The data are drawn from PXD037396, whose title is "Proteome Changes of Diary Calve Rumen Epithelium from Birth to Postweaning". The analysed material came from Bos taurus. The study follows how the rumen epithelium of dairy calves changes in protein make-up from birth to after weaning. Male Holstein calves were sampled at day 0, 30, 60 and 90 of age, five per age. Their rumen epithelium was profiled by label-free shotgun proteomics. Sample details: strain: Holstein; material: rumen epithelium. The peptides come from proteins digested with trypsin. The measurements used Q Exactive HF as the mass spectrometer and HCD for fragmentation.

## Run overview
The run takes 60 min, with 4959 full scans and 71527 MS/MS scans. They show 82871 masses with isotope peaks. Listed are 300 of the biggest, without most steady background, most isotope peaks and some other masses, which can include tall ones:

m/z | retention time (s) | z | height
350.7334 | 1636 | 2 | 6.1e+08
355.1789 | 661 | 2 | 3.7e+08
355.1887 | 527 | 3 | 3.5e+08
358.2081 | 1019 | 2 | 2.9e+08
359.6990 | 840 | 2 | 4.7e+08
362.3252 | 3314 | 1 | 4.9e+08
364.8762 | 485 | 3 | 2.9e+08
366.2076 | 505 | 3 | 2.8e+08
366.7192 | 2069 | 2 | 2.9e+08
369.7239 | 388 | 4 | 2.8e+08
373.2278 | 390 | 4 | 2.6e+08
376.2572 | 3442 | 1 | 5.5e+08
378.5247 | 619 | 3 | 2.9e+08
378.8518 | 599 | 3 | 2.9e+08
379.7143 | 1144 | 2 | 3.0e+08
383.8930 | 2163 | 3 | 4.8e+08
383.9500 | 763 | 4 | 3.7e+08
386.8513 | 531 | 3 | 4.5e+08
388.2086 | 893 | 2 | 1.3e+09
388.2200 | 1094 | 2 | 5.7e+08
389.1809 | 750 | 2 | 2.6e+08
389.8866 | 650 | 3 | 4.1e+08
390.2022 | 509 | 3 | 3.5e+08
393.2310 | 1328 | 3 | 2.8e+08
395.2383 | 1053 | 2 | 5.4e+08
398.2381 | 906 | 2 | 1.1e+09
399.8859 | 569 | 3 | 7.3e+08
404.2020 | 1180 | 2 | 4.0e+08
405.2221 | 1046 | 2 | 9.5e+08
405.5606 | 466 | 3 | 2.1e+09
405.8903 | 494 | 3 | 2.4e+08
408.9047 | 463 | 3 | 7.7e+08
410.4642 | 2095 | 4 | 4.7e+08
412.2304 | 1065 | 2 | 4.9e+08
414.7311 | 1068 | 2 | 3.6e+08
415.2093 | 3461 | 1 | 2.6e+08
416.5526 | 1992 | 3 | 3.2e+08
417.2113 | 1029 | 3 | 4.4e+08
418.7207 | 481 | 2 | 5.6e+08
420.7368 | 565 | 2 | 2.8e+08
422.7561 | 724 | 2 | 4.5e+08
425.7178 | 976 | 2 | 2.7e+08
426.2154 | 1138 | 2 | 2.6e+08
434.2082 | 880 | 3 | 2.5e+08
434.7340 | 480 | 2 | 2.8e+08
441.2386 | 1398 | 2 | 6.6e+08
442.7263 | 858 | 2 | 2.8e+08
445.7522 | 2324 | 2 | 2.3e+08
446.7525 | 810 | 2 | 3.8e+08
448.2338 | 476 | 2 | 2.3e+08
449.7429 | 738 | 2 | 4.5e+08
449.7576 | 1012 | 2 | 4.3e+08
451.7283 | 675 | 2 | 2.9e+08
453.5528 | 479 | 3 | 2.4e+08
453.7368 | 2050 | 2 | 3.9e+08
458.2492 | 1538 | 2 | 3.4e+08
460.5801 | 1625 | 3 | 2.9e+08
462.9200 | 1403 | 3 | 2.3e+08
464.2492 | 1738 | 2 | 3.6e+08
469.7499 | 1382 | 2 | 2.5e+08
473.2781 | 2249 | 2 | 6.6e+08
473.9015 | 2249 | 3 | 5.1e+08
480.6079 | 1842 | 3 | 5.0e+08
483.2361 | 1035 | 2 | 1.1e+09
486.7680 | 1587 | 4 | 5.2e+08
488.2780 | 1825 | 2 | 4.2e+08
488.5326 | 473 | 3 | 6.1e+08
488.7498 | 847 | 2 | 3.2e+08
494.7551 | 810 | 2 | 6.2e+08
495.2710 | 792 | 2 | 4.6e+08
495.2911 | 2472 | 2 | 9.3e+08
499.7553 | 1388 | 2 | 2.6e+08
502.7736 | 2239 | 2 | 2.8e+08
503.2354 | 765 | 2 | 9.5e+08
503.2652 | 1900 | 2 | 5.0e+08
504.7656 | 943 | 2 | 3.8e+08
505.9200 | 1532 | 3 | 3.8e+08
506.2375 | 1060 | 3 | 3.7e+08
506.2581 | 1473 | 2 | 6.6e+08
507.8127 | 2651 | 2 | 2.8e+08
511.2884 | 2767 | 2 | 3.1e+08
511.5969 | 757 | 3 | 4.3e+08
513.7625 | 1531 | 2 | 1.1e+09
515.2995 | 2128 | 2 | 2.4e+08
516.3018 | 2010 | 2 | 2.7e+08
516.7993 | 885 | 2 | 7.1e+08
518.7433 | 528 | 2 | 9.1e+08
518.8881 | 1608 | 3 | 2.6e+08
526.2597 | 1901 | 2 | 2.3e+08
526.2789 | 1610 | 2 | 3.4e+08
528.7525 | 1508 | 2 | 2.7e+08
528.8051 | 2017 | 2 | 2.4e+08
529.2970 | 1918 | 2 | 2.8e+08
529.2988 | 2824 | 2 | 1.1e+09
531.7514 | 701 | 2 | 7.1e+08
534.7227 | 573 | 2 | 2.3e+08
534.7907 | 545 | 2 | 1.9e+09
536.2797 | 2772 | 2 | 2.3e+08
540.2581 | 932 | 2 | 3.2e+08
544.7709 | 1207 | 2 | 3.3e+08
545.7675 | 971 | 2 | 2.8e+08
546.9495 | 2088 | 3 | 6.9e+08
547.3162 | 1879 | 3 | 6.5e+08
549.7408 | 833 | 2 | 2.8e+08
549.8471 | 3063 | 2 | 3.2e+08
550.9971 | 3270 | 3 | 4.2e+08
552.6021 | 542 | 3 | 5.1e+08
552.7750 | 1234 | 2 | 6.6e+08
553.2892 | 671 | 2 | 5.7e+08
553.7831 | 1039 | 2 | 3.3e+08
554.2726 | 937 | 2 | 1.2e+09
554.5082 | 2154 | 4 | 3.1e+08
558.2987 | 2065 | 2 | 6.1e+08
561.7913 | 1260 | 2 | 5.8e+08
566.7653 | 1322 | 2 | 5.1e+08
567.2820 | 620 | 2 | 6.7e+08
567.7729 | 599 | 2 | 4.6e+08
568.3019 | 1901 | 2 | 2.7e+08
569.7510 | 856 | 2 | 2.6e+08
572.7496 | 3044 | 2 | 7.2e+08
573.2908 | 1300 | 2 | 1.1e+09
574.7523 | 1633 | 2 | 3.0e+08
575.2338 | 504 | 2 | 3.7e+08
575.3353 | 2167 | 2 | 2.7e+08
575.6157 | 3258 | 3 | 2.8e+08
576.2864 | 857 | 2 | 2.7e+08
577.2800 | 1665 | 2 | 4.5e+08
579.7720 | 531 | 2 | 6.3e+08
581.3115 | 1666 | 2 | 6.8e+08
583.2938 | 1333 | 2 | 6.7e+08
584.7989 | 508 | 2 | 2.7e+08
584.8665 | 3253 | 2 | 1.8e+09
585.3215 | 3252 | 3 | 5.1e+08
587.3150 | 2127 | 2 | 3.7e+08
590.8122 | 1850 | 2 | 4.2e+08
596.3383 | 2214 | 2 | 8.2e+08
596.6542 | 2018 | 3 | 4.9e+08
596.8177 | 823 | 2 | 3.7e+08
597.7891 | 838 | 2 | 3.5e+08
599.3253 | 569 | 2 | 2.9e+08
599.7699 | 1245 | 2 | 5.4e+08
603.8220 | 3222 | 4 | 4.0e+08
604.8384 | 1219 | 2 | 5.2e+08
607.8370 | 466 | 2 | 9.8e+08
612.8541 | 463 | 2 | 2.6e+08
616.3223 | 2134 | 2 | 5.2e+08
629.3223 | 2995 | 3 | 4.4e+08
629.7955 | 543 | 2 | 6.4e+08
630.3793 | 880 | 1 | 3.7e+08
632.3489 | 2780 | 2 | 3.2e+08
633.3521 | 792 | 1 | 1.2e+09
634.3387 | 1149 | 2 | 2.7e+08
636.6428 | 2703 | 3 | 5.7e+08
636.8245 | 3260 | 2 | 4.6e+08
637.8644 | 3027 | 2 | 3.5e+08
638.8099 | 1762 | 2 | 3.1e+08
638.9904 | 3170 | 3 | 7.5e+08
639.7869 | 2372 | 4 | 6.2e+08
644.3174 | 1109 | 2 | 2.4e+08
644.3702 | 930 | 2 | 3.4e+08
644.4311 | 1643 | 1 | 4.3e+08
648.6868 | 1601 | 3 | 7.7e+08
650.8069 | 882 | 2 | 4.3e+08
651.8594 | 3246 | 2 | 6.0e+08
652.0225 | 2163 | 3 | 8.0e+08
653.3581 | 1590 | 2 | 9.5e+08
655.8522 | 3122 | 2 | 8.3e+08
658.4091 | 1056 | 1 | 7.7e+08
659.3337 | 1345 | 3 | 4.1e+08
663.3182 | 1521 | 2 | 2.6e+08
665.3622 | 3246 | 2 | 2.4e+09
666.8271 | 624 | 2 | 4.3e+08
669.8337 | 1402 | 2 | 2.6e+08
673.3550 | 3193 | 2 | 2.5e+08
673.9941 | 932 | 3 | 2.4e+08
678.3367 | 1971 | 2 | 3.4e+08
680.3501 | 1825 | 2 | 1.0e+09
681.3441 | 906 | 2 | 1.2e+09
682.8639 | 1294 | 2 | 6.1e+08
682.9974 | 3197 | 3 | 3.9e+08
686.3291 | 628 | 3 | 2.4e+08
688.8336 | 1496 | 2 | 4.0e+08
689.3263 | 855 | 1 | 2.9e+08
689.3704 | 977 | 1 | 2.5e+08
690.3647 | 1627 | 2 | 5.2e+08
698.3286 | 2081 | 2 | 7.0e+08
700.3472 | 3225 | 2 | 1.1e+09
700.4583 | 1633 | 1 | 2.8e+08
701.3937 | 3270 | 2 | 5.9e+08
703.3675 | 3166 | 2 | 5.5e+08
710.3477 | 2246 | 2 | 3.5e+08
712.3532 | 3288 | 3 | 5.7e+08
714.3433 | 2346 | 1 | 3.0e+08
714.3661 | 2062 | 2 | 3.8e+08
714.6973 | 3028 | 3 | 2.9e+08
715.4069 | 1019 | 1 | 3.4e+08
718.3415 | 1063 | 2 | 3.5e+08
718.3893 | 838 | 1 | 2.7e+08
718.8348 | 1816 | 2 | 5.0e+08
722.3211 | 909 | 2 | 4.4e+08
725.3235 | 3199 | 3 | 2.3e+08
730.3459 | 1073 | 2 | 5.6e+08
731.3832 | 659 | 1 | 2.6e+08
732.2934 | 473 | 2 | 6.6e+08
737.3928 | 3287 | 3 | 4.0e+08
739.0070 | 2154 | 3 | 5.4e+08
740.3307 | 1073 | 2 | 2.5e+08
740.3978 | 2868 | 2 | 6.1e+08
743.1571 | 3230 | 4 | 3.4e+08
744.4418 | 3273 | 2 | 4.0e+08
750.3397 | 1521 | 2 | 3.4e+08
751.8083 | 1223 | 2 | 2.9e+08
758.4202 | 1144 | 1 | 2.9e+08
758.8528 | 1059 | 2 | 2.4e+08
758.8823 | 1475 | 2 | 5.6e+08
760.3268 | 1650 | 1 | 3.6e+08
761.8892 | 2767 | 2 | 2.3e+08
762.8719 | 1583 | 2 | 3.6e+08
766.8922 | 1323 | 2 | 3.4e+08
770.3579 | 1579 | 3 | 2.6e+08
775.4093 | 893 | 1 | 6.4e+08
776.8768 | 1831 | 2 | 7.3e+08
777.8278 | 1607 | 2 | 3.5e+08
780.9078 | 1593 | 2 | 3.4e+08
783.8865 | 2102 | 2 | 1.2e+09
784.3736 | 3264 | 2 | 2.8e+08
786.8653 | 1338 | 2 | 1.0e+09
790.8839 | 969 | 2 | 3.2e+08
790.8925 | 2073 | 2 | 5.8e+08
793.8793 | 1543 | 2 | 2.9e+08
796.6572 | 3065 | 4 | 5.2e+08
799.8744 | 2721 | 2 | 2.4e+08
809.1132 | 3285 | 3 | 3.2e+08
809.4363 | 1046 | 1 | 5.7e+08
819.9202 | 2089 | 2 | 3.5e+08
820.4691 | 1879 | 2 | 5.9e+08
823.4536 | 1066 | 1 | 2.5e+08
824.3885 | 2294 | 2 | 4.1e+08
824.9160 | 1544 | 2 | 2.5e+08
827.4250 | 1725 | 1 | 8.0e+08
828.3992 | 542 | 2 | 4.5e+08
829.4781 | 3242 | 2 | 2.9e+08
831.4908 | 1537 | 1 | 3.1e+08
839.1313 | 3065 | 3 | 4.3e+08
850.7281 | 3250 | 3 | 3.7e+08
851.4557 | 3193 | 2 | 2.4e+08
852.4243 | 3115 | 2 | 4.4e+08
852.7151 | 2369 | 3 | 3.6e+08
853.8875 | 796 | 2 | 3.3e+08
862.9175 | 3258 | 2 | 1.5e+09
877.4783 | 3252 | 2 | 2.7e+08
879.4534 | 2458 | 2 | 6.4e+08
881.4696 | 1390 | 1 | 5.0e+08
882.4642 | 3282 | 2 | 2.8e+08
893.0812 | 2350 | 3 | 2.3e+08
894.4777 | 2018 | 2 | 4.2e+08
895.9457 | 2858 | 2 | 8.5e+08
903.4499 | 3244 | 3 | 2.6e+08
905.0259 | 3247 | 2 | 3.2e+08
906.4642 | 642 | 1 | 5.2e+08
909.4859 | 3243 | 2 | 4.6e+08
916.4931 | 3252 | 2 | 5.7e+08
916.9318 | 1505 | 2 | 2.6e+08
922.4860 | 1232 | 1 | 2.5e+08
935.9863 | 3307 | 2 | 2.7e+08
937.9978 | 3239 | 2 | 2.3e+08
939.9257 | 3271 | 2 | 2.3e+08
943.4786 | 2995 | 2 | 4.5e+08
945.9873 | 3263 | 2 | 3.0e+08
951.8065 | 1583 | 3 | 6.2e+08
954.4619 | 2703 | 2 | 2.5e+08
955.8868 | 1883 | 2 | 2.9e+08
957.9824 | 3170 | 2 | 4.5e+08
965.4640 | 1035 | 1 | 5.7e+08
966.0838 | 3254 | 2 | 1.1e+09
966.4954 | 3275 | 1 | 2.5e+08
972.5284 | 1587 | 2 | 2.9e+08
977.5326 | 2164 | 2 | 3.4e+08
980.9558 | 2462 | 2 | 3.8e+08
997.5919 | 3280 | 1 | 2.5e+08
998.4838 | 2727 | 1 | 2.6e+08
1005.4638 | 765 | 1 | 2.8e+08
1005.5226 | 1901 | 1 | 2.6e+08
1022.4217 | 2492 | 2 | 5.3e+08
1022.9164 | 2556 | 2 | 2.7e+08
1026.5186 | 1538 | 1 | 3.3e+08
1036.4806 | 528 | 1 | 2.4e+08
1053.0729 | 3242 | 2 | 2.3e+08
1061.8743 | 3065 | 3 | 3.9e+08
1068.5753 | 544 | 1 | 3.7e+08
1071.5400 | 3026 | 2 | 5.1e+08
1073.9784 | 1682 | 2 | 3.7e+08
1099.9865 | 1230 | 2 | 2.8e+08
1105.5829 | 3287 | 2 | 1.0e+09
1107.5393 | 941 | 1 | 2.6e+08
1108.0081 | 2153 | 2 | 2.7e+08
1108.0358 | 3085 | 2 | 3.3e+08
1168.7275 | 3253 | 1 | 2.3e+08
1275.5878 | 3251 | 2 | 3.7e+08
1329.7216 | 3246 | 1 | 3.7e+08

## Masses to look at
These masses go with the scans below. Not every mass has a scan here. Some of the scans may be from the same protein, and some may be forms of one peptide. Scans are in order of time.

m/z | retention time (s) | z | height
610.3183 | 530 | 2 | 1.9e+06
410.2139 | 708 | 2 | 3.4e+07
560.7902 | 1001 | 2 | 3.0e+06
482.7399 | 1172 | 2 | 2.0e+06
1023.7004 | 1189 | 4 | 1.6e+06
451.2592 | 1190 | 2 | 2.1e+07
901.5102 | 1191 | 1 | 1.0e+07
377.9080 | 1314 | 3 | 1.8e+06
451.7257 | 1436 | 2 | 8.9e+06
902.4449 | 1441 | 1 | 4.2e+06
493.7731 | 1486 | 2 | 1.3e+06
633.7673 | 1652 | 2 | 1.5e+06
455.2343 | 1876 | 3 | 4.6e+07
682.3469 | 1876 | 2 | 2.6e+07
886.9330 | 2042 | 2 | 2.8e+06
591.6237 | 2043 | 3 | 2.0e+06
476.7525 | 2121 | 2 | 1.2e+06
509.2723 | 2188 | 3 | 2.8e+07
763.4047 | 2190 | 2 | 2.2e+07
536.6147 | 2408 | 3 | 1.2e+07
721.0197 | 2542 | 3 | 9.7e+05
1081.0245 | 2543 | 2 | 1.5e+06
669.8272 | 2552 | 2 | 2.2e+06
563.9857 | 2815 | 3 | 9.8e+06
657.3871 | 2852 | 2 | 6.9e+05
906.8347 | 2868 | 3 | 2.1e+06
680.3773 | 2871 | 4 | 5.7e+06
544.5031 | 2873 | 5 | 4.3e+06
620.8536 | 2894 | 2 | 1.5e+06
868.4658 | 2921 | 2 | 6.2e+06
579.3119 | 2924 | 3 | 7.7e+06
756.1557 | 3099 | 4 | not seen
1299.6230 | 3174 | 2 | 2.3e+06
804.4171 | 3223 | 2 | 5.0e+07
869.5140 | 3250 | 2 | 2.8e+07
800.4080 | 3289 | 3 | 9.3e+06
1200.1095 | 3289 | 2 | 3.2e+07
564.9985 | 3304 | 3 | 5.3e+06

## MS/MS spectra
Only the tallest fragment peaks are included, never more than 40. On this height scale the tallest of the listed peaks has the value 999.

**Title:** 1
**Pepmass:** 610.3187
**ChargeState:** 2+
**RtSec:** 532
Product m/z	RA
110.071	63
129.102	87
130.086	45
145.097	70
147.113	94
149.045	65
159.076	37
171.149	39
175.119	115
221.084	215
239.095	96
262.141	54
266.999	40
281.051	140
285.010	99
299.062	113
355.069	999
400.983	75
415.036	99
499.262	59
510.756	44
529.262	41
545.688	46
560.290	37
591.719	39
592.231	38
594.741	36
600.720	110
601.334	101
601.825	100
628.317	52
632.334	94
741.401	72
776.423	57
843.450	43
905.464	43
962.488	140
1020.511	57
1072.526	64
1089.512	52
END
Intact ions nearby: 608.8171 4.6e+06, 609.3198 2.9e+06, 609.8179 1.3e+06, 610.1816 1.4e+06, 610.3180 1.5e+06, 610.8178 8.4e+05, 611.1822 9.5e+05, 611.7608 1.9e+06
ID: KDDMLLVETR - 0.50; else LVERQQSAC[+57.0215]K with an M+1 precursor - 0.05
Different peptides fit this precursor.
Assigned peaks for the leading candidate: 175.119 (y(1))

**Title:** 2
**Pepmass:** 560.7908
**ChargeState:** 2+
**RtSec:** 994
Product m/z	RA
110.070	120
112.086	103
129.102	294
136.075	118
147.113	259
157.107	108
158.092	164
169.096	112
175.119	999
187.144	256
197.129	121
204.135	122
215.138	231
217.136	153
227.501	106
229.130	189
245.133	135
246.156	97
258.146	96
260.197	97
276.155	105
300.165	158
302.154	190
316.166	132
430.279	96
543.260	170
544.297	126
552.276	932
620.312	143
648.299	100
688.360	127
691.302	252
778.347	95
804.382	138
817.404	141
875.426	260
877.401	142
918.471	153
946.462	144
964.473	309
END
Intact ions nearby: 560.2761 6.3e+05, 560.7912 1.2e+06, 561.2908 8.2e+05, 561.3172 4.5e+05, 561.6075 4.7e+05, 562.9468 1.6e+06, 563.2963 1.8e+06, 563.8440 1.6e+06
ID: RFEEELAAR - 0.99
Assigned peaks: 175.119 (y(1)), 246.156 (y(2)), 430.279 (y(4)), 688.360 (y(6)), 817.404 (y(7)), 964.473 (y(8)), 691.302 (b(5)), 804.382 (b(6)), 875.426 (b(7)), 946.462 (b(8)), 157.107 (y(1)-H2O), 158.092 (y(1)-NH3), 229.130 (y(2)-NH3), 300.165 (y(3)-NH3), 918.471 (a(8)), 552.276 (parent-NH3(2+)), 112.086 (imm R-NH3)

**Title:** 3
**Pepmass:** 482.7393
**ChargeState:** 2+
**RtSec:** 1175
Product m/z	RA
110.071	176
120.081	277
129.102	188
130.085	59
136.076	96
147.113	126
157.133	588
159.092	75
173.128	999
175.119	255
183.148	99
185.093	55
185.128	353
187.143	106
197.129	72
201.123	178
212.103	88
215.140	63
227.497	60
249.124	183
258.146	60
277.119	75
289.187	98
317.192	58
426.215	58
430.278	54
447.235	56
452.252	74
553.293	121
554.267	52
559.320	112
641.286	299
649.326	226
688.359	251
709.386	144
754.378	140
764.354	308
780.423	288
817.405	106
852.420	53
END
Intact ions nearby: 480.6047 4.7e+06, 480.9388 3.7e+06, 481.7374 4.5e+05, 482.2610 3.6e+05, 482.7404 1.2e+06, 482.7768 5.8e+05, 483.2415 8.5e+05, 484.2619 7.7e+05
Against scan 2, the neutral mass is about 156.10 Da lighter. Shared peaks include scan 2's y(1), y(4), y(6) and y(7).
ID: FEEELAAR - 0.95
Assigned peaks: 175.119 (y(1)), 317.192 (y(3)), 430.278 (y(4)), 559.320 (y(5)), 688.359 (y(6)), 817.405 (y(7)), 277.119 (b(2)), 249.124 (a(2)), 120.081 (imm F)

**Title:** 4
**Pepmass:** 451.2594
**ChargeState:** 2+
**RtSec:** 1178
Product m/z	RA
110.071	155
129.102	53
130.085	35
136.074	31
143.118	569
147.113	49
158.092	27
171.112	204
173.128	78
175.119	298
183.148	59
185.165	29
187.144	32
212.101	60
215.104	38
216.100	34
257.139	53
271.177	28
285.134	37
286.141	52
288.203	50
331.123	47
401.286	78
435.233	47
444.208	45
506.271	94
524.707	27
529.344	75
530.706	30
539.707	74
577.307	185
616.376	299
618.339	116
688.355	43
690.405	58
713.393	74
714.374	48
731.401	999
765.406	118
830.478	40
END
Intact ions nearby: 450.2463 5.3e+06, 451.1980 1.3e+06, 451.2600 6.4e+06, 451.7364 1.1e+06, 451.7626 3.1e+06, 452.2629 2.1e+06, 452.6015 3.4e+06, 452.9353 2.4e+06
ID: AVDSQILR - 0.99
Assigned peaks: 175.119 (y(1)), 288.203 (y(2)), 401.286 (y(3)), 529.344 (y(4)), 616.376 (y(5)), 731.401 (y(6)), 830.478 (y(7)), 171.112 (b(2)), 286.141 (b(3)), 158.092 (y(1)-NH3), 271.177 (y(2)-NH3), 713.393 (y(6)-H2O), 714.374 (y(6)-NH3), 143.118 (a(2)), 215.104 (internal VD), 331.123 (internal DSQ), 444.208 (internal DSQI)

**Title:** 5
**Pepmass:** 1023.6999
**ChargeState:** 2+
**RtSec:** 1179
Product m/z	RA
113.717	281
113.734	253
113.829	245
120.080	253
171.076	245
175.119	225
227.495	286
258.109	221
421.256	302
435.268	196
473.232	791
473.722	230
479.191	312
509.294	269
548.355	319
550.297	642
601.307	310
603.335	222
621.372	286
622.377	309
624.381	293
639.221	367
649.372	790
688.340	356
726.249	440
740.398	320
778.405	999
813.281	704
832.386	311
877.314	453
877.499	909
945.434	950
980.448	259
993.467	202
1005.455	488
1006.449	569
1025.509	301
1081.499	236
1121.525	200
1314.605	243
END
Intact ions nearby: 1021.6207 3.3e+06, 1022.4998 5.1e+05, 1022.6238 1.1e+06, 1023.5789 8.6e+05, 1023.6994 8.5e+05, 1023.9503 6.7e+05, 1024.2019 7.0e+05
ID: no confident match

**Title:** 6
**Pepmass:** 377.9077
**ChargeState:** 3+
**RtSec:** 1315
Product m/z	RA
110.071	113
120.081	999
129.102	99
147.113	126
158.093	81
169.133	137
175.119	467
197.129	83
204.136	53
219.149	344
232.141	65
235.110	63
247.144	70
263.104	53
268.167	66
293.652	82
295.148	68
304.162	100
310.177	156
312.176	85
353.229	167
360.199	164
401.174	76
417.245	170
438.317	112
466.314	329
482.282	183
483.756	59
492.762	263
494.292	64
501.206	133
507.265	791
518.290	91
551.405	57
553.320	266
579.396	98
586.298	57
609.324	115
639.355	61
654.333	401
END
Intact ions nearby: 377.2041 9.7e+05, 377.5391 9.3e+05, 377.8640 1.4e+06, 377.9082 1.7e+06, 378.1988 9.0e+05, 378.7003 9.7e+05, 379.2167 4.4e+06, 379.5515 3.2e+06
ID: RPVLLAGLHR - 0.99
Assigned peaks: 175.119 (y(1)), 312.176 (y(2)), 482.282 (y(4)), 553.320 (y(5)), 353.229 (b(3)), 466.314 (b(4)), 579.396 (b(5)), 158.093 (y(1)-NH3), 295.148 (y(2)-NH3), 438.317 (a(4)), 551.405 (a(5)), 110.071 (imm H)

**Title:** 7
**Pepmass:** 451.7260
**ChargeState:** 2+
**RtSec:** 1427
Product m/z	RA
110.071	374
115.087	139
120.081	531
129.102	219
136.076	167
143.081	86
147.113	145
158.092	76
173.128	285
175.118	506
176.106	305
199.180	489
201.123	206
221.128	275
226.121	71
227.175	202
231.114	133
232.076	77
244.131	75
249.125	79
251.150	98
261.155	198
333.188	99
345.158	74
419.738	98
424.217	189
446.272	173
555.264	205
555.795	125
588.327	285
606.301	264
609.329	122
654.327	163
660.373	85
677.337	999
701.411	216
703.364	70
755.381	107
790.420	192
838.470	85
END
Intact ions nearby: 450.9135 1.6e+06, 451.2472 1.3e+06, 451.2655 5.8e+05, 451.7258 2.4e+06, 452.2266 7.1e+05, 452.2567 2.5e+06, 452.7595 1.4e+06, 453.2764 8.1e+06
ID: FTVMYNK - 0.99
Assigned peaks: 147.113 (y(1)), 261.155 (y(2)), 424.217 (y(3)), 555.264 (y(4)), 654.327 (y(5)), 755.381 (y(6)), 249.125 (b(2)), 129.102 (y(1)-H2O), 244.131 (y(2)-NH3), 231.114 (b(2)-H2O), 221.128 (a(2)), 120.081 (imm F), 136.076 (imm Y)

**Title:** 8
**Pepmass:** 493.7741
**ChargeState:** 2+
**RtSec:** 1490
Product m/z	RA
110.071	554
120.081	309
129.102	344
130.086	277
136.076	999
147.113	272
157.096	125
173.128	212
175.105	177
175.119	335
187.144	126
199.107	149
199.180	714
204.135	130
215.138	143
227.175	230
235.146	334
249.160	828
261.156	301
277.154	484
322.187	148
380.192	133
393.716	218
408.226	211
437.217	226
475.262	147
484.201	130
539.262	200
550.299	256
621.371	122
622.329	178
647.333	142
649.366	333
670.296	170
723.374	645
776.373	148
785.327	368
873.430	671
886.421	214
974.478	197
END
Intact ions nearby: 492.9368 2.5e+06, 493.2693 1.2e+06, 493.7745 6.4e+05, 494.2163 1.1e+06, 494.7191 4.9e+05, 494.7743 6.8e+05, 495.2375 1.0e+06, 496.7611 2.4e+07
ID: SLHVVEFR - 0.99
Assigned peaks: 175.119 (y(1)), 322.187 (y(2)), 550.299 (y(4)), 649.366 (y(5)), 393.716 (y(6)(2+)), 173.128 (a(2)), 110.071 (imm H), 120.081 (imm F)
Further peaks fit a co-eluting peptide: TTDMMFGGK (2+, m/z 494.22): 147.113 (y(1)), 204.135 (y(2)), 261.156 (y(3)), 408.226 (y(4)), 539.262 (y(5)), 785.327 (y(7))

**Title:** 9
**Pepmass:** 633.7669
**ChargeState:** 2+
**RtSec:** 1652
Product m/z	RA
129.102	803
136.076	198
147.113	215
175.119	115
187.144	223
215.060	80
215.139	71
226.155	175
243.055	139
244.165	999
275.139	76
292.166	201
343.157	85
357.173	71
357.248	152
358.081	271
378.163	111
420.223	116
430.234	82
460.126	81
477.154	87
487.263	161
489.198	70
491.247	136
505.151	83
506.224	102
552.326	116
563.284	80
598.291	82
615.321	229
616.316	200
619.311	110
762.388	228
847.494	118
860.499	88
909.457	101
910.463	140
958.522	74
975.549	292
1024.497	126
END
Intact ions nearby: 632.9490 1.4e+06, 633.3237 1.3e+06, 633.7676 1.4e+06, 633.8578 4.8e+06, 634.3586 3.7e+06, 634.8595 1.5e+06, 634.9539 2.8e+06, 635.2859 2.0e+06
ID: no peptide assigned

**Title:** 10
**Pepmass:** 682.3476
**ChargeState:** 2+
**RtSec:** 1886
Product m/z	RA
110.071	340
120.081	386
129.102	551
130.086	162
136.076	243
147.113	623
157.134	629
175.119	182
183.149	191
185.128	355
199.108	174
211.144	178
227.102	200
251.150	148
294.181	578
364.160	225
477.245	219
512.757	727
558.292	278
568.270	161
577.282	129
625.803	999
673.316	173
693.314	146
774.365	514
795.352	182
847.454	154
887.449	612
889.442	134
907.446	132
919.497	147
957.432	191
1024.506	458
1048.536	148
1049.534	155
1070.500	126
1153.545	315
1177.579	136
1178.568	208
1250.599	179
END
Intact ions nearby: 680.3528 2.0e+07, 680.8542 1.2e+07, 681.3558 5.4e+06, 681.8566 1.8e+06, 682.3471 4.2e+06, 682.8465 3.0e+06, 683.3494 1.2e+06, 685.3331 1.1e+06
ID: IPEHLTDTYFK - 0.99
Assigned peaks: 147.113 (y(1)), 294.181 (y(2)), 558.292 (y(4)), 673.316 (y(5)), 774.365 (y(6)), 887.449 (y(7)), 1024.506 (y(8)), 512.757 (y(8)(2+)), 1153.545 (y(9)), 577.282 (y(9)(2+)), 1250.599 (y(10)), 625.803 (y(10)(2+)), 211.144 (b(2)), 477.245 (b(4)), 907.446 (b(8)), 1070.500 (b(9)), 129.102 (y(1)-H2O), 130.086 (y(1)-NH3), 568.270 (y(9)-H2O(2+)), 889.442 (b(8)-H2O), 183.149 (a(2)), 199.108 (internal PE-CO), 227.102 (internal PE), 251.150 (internal HL), 364.160 (internal PEH), 693.314 (internal PEHLTD), 110.071 (imm H), 120.081 (imm F), 136.076 (imm Y)

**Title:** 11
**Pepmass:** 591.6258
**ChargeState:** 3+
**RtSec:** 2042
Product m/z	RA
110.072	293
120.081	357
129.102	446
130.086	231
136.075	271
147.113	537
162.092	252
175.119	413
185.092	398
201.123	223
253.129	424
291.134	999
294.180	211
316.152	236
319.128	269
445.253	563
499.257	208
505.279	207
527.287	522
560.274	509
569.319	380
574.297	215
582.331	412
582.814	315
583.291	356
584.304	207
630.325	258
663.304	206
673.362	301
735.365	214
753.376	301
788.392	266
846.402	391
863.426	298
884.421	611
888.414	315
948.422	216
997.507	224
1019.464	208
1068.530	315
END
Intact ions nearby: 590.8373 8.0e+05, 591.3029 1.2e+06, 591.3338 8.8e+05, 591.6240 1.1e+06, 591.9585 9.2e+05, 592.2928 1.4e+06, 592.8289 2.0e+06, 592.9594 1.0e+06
ID: LAAEGAAVAAC[+57.0215]DLDGAAAR - 0.90
Assigned peaks: 175.119 (y(1)), 445.253 (y(5)), 560.274 (y(6)), 673.362 (y(7)), 788.392 (y(8)), 948.422 (y(9)), 1019.464 (y(10)), 584.304 (b(7))

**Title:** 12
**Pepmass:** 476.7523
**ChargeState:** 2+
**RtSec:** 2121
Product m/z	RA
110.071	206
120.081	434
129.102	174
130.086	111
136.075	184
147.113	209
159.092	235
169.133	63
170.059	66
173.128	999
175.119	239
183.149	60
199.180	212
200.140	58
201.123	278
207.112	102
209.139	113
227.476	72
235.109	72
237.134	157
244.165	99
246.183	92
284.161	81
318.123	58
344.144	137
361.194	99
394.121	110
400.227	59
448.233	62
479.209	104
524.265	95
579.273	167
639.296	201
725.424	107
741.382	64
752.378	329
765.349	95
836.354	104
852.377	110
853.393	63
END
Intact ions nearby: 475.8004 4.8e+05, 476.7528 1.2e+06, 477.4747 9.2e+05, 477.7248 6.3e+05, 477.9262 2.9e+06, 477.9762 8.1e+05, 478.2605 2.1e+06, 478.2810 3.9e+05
ID: SLTFEEVK - 0.90
Assigned peaks: 147.113 (y(1)), 246.183 (y(2)), 752.378 (y(6)), 201.123 (b(2)), 129.102 (y(1)-H2O), 130.086 (y(1)-NH3), 284.161 (b(3)-H2O), 173.128 (a(2)), 120.081 (imm F)

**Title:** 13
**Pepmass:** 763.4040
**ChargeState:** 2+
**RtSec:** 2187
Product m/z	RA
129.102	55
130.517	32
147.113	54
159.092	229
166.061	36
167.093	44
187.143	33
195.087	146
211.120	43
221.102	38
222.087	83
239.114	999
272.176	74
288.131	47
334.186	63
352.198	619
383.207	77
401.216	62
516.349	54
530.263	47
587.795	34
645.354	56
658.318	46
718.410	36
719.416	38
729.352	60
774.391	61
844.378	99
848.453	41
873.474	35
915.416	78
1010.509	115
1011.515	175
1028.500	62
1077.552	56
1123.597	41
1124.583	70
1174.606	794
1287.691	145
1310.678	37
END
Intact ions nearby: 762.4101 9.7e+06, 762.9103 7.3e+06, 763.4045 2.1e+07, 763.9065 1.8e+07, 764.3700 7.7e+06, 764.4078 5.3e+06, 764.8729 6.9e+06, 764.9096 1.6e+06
ID: THLPGFVEQADALK - 0.99
Assigned peaks: 147.113 (y(1)), 645.354 (y(6)), 774.391 (y(7)), 873.474 (y(8)), 1077.552 (y(10)), 1174.606 (y(11)), 1287.691 (y(12)), 239.114 (b(2)), 352.198 (b(3)), 129.102 (y(1)-H2O), 221.102 (b(2)-H2O), 334.186 (b(3)-H2O), 211.120 (a(2)), 401.216 (internal PGFV), 530.263 (internal PGFVE), 658.318 (internal PGFVEQ)

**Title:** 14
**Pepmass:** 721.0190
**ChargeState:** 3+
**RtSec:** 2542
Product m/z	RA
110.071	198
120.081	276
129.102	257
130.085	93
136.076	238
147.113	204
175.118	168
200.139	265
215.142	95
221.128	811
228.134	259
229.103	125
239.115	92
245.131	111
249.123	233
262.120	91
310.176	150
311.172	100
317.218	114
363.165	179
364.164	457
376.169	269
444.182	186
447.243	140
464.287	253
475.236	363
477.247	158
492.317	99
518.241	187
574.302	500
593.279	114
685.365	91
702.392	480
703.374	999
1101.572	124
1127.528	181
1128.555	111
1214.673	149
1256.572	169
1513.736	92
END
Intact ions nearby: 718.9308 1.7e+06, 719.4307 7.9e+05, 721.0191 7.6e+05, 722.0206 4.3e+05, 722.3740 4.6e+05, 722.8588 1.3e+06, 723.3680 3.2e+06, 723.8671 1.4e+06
ID: TFNLTAGSLESTEHTYVYK - 0.90
Assigned peaks: 147.113 (y(1)), 310.176 (y(2)), 1127.528 (y(9)), 1256.572 (y(10)), 249.123 (b(2)), 363.165 (b(3)), 129.102 (y(1)-H2O), 130.085 (y(1)-NH3), 221.128 (a(2)), 110.071 (imm H), 120.081 (imm F), 136.076 (imm Y)

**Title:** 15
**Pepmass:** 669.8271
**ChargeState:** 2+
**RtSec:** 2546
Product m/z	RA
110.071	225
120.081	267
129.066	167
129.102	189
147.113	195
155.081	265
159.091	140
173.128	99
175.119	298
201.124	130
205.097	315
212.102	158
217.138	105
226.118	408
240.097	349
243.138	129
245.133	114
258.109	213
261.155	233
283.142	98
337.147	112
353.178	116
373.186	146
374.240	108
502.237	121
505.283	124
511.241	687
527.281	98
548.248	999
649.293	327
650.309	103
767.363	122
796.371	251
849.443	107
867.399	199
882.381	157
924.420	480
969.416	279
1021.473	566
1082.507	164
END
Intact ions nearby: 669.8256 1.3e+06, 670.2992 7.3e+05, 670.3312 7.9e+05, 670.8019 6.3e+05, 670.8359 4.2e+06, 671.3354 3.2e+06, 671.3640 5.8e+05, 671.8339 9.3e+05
ID: FGLPGAFTPGC[+57.0215]SK - 0.99
Assigned peaks: 147.113 (y(1)), 548.248 (y(5)), 649.293 (y(6)), 867.399 (y(8)), 924.420 (y(9)), 1021.473 (y(10)), 511.241 (y(10)(2+)), 205.097 (b(2)), 129.102 (y(1)-H2O), 502.237 (y(10)-H2O(2+)), 129.066 (internal GA), 155.081 (internal PG), 226.118 (internal PGA), 373.186 (internal PGAF), 120.081 (imm F)

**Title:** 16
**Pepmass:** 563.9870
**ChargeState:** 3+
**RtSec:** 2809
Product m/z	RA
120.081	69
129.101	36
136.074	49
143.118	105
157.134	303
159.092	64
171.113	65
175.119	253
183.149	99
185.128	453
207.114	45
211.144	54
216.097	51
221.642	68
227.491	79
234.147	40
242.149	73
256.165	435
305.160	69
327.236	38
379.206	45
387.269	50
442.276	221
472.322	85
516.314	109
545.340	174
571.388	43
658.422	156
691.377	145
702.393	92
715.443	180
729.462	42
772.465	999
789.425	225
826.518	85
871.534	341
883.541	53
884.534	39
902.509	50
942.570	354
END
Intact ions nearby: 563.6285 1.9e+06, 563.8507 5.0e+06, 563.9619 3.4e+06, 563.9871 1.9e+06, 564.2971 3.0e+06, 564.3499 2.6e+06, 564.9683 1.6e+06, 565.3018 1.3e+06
ID: LQHLQAPLSWELVR - 0.99
Assigned peaks: 175.119 (y(1)), 387.269 (y(3)), 516.314 (y(4)), 702.393 (y(5)), 789.425 (y(6)), 902.509 (y(7)), 242.149 (b(2)), 379.206 (b(3)), 691.377 (b(6)), 159.092 (imm W)

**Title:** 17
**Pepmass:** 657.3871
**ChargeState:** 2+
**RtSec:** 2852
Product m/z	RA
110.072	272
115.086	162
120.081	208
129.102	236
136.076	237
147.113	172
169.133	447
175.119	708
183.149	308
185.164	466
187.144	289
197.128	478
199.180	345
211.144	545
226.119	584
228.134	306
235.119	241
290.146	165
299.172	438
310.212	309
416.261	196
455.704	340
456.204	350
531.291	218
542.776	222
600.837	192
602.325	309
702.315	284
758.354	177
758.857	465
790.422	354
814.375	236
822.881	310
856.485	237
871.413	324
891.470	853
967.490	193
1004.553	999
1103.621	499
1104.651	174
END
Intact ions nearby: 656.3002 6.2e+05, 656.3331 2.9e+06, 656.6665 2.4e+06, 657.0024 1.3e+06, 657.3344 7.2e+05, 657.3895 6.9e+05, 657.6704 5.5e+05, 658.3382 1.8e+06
ID: LPVLTC[+57.0215]TLQLR - 0.99
Assigned peaks: 175.119 (y(1)), 416.261 (y(3)), 790.422 (y(6)), 891.470 (y(7)), 1004.553 (y(8)), 1103.621 (y(9)), 600.837 (y(10)(2+)), 211.144 (b(2)), 310.212 (b(3)), 183.149 (a(2))

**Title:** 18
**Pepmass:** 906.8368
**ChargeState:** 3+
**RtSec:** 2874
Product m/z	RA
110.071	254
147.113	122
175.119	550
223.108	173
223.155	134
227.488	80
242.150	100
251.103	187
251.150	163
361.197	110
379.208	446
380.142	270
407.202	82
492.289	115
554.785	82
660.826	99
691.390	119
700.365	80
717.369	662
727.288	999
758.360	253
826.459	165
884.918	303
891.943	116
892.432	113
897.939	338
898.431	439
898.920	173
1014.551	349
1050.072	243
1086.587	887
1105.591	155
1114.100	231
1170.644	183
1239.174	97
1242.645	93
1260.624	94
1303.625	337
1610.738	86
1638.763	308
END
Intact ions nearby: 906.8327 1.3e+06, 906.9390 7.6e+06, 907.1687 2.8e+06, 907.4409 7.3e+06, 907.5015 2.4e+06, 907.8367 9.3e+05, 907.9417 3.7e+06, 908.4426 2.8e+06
Compared with scan 16, this peptide measures about 1028.55 Da heavier. Shared peaks include scan 16's b(2), b(3) and b(6).
ID: LQHLQAPLSWELVRPHIYGYAVK - 0.90
Assigned peaks: 147.113 (y(1)), 700.365 (y(6)), 1014.551 (y(17)(2+)), 1050.072 (y(18)(2+)), 1114.100 (y(19)(2+)), 1170.644 (y(20)(2+)), 1239.174 (y(21)(2+)), 242.150 (b(2)), 379.208 (b(3)), 492.289 (b(4)), 691.390 (b(6)), 1105.591 (y(19)-NH3(2+)), 361.197 (b(3)-H2O), 110.071 (imm H)

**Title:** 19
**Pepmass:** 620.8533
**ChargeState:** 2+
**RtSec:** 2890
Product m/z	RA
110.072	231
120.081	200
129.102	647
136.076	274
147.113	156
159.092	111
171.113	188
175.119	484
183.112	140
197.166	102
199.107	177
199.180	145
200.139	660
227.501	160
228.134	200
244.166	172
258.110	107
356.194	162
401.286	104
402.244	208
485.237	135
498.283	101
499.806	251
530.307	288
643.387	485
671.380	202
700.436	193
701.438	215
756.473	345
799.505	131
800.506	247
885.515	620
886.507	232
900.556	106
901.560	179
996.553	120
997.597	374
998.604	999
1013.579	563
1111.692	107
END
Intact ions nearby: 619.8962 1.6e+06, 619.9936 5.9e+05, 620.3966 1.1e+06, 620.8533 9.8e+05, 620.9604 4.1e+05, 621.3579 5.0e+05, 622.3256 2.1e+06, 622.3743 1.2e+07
ID: NLQEILQGAVR - 0.99
Assigned peaks: 175.119 (y(1)), 402.244 (y(4)), 530.307 (y(5)), 643.387 (y(6)), 756.473 (y(7)), 885.515 (y(8)), 1013.579 (y(9)), 228.134 (b(2)), 356.194 (b(3)), 485.237 (b(4)), 996.553 (y(9)-NH3), 498.283 (y(9)-H2O(2+)), 200.139 (a(2)), 171.113 (internal AV), 258.110 (internal QE)
Further peaks fit a co-eluting peptide: KLPTVALDLLR (2+, m/z 619.89): 401.286 (y(3)), 700.436 (y(6)), 799.505 (y(7)), 900.556 (y(8))

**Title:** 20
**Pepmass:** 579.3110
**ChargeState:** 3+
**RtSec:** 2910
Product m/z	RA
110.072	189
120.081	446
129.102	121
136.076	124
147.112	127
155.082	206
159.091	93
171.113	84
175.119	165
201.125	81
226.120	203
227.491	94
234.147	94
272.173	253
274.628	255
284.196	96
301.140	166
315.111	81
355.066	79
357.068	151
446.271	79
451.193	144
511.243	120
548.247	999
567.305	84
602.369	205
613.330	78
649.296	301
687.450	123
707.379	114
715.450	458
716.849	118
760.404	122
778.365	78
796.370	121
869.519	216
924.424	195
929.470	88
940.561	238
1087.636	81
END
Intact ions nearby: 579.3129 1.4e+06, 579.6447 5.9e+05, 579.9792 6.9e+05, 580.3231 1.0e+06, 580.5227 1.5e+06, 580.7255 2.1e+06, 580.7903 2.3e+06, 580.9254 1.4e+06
Compared with scan 15, the neutral mass is about 397.27 Da heavier. The peaks in common include that scan's y(1), y(5), y(6), y(9) and y(10)(2+). Shifted by that mass: scan 15's b(2) to 602.369 (b(6) here).
ID: KGVLFGLPGAFTPGC[+57.0215]SK - 0.99
Assigned peaks: 147.112 (y(1)), 234.147 (y(2)), 451.193 (y(4)), 548.247 (y(5)), 274.628 (y(5)(2+)), 649.296 (y(6)), 796.370 (y(7)), 924.424 (y(9)), 511.243 (y(10)(2+)), 602.369 (b(6)), 715.450 (b(7)), 869.519 (b(9)), 940.561 (b(10)), 1087.636 (b(11)), 129.102 (y(1)-H2O), 778.365 (y(7)-H2O), 687.450 (a(7)), 155.082 (internal PG), 171.113 (internal GL), 226.120 (internal PGA), 315.111 (internal PGC[+57.0215]), 120.081 (imm F)

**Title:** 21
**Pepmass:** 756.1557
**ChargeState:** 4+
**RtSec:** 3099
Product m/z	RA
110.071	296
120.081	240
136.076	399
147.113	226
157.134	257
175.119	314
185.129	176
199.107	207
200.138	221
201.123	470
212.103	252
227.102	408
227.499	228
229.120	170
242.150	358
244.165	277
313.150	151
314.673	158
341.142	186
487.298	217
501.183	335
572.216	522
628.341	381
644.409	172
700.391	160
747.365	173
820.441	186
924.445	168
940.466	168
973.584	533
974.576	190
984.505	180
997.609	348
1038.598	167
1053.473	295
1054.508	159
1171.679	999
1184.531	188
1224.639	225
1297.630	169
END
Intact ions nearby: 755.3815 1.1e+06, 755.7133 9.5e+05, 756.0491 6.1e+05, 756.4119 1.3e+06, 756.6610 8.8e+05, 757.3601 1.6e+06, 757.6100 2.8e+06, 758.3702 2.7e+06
ID: IQNIGEQGHISLLGHSLGAYISTLDKEK - 0.60
Assigned peaks: 147.113 (y(1)), 820.441 (y(7)), 1224.639 (y(11)), 242.150 (b(2)), 110.071 (imm H), 136.076 (imm Y)

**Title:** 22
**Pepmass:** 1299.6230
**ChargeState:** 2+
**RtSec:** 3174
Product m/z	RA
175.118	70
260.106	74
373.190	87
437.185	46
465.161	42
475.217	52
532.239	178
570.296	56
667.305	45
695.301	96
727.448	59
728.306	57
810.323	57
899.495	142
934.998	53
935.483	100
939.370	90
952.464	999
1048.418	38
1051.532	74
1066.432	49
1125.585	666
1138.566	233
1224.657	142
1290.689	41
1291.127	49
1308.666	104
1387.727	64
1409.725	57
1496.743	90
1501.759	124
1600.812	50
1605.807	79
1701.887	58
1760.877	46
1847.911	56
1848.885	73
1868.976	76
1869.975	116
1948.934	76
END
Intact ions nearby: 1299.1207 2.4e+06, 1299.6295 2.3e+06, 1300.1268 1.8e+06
ID: VC[+57.0215]LYLTSC[+57.0215]VNYVPEPENSALLR with an M+1 precursor - 0.70
Assigned peaks: 175.118 (y(1)), 899.495 (y(8)), 1125.585 (y(10)), 1224.657 (y(11)), 1387.727 (y(12)), 1501.759 (y(13)), 1600.812 (y(14)), 1760.877 (y(15)), 1847.911 (y(16)), 1948.934 (y(17)), 260.106 (b(2)), 373.190 (b(3)), 437.185 (internal C[+57.0215]LY)

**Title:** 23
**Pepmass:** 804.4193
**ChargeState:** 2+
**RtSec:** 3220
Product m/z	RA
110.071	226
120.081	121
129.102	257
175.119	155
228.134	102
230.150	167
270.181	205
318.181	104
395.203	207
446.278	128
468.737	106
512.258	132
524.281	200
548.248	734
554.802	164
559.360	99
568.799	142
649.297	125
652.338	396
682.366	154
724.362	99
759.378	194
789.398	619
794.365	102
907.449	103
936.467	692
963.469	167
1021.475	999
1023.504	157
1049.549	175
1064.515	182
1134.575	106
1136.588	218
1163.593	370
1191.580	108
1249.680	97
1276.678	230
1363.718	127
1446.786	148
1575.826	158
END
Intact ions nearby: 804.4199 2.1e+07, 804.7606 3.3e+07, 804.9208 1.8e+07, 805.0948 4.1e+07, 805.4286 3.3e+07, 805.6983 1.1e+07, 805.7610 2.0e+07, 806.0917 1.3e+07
Relative to scan 15, the neutral mass is about 269.18 Da heavier. Recurring here: scan 15's y(5), y(6) and y(10).
ID: GVLFGLPGAFTPGC[+57.0215]SK - 0.90
Assigned peaks: 548.248 (y(5)), 649.297 (y(6)), 1021.475 (y(10)), 1191.580 (y(12)), 270.181 (b(3)), 129.102 (a(2)), 318.181 (internal LFG), 120.081 (imm F)

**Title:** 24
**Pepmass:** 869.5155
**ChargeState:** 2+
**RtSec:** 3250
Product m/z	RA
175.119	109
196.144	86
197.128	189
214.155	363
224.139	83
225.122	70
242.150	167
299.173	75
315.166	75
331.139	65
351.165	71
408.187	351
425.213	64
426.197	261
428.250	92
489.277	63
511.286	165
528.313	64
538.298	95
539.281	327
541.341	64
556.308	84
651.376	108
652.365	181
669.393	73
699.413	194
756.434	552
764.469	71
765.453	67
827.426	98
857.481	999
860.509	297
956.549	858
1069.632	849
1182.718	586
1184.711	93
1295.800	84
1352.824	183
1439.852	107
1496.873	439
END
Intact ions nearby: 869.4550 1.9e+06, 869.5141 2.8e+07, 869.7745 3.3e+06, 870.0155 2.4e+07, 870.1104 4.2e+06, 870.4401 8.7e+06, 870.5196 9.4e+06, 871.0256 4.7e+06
ID: QLGSGLLLVTGPLSLNR - 0.99
Assigned peaks: 175.119 (y(1)), 489.277 (y(4)), 699.413 (y(6)), 756.434 (y(7)), 857.481 (y(8)), 956.549 (y(9)), 1069.632 (y(10)), 1182.718 (y(11)), 1295.800 (y(12)), 1352.824 (y(13)), 1439.852 (y(14)), 1496.873 (y(15)), 242.150 (b(2)), 299.173 (b(3)), 556.308 (b(6)), 669.393 (b(7)), 224.139 (b(2)-H2O), 225.122 (b(2)-NH3), 425.213 (b(5)-H2O), 426.197 (b(5)-NH3), 538.298 (b(6)-H2O), 539.281 (b(6)-NH3), 651.376 (b(7)-H2O), 652.365 (b(7)-NH3), 764.469 (b(8)-H2O), 765.453 (b(8)-NH3), 214.155 (a(2)), 528.313 (a(6)), 860.509 (parent-H2O(2+)), 315.166 (internal SLN), 428.250 (internal LSLN)

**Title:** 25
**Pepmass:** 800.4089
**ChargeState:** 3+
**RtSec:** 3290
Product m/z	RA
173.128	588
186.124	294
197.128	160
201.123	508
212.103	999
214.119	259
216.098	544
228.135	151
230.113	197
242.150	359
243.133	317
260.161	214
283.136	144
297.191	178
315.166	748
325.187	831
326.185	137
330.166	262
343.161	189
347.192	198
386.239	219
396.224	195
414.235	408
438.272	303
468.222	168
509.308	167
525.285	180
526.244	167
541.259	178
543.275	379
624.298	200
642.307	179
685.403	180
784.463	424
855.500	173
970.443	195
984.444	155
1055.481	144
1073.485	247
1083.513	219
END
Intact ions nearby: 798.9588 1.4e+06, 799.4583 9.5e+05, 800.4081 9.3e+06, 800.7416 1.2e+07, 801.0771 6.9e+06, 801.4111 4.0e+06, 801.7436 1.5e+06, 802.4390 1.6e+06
ID: SLNVEPDGTGLTC[+57.0215]SLAPNILSQL - 0.90
Assigned peaks: 260.161 (y(2)), 347.192 (y(3)), 784.463 (y(7)), 855.500 (y(8)), 201.123 (b(2)), 315.166 (b(3)), 414.235 (b(4)), 543.275 (b(5)), 970.443 (b(10)), 242.150 (y(2)-H2O), 243.133 (y(2)-NH3), 330.166 (y(3)-NH3), 396.224 (b(4)-H2O), 526.244 (b(5)-NH3), 173.128 (a(2)), 386.239 (a(4)), 186.124 (internal NV-CO), 212.103 (internal PN), 214.119 (internal NV), 216.098 (internal SQ), 228.135 (internal LN), 325.187 (internal PNI), 343.161 (internal NVE), 438.272 (internal PNIL), 541.259 (internal PDGTGL)

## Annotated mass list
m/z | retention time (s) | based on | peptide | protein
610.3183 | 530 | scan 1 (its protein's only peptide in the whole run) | KDDMLLVETR (only a guess) | IL17RC, if the peptide is right (rests on one peptide)
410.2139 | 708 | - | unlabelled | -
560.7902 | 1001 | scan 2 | RFEEELAAR | NUCB1
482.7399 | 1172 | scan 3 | FEEELAAR | NUCB1
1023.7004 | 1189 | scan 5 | unlabelled | -
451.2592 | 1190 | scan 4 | AVDSQILR | RPL6
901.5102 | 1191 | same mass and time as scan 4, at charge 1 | AVDSQILR | RPL6
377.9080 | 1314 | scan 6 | RPVLLAGLHR | NDUFC2
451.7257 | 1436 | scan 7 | FTVMYNK | METTL7A
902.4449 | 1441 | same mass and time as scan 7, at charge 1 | FTVMYNK | METTL7A
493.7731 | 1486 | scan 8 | SLHVVEFR | MRPS5
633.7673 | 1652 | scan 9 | unlabelled | -
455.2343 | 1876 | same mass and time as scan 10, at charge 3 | IPEHLTDTYFK | RPL6
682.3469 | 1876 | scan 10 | IPEHLTDTYFK | RPL6
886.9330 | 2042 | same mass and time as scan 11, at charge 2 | LAAEGAAVAAC[+57.0215]DLDGAAAR | HSD17B8
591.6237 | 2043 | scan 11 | LAAEGAAVAAC[+57.0215]DLDGAAAR | HSD17B8
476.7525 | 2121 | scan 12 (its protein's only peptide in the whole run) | SLTFEEVK | NPVF (rests on one peptide)
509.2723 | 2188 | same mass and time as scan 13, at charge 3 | THLPGFVEQADALK | PRDX5
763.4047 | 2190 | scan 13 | THLPGFVEQADALK | PRDX5
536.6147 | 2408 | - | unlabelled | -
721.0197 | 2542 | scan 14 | TFNLTAGSLESTEHTYVYK | PDXDC1
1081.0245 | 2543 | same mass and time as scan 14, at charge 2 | TFNLTAGSLESTEHTYVYK | PDXDC1
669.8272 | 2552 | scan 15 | FGLPGAFTPGC[+57.0215]SK | PRDX5
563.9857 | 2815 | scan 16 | LQHLQAPLSWELVR | METTL7A
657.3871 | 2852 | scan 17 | LPVLTC[+57.0215]TLQLR | PDXDC1
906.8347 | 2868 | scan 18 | LQHLQAPLSWELVRPHIYGYAVK | METTL7A
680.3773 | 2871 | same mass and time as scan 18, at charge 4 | LQHLQAPLSWELVRPHIYGYAVK | METTL7A
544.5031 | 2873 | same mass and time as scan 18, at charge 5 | LQHLQAPLSWELVRPHIYGYAVK | METTL7A
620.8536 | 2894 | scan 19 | NLQEILQGAVR | EGFR
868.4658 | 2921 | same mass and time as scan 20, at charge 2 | KGVLFGLPGAFTPGC[+57.0215]SK | PRDX5
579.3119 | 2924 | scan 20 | KGVLFGLPGAFTPGC[+57.0215]SK | PRDX5
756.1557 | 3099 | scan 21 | IQNIGEQGHISLLGHSLGAYISTLDKEK (uncertain) | PDXDC1, if the peptide is right
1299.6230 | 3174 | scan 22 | VC[+57.0215]LYLTSC[+57.0215]VNYVPEPENSALLR with an M+1 precursor (uncertain) | PSMD2, if the peptide is right
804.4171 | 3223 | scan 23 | GVLFGLPGAFTPGC[+57.0215]SK | PRDX5
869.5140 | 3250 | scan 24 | QLGSGLLLVTGPLSLNR | RPL6
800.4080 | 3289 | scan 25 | SLNVEPDGTGLTC[+57.0215]SLAPNILSQL | PRDX5
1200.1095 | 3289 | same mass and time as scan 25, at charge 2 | SLNVEPDGTGLTC[+57.0215]SLAPNILSQL | PRDX5
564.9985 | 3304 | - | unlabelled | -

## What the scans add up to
- Scans 2 and 3: 2 peptides of Nucleobindin-1 (NUCB1, Q0P569). These scans cover residues 363-371 of its 474 residues.
- Scans 4, 10 and 24: 3 peptides of Large ribosomal subunit protein eL6 (RPL6, Q58DQ3). These scans cover residues 166-182, 207-217 and 251-258 of its 287 residues.
- Scans 7, 16 and 18: 3 peptides of Methyltransferase like 7A (METTL7A, Q3MHK8). These scans cover residues 43-49 and 222-244 of its 244 residues.
- Scans 13, 15, 20, 23 and 25: 5 peptides of Peroxiredoxin-5, mitochondrial (PRDX5, Q9BGI1). These scans cover residues 91-121 and 197-219 of its 219 residues.
- Scans 14 and 17: 2 peptides of Pyridoxal-dependent decarboxylase domain-containing protein 1 (PDXDC1, A7MBC2). These scans cover residues 487-497 and 663-681 of its 787 residues. Scan 21 may belong here too.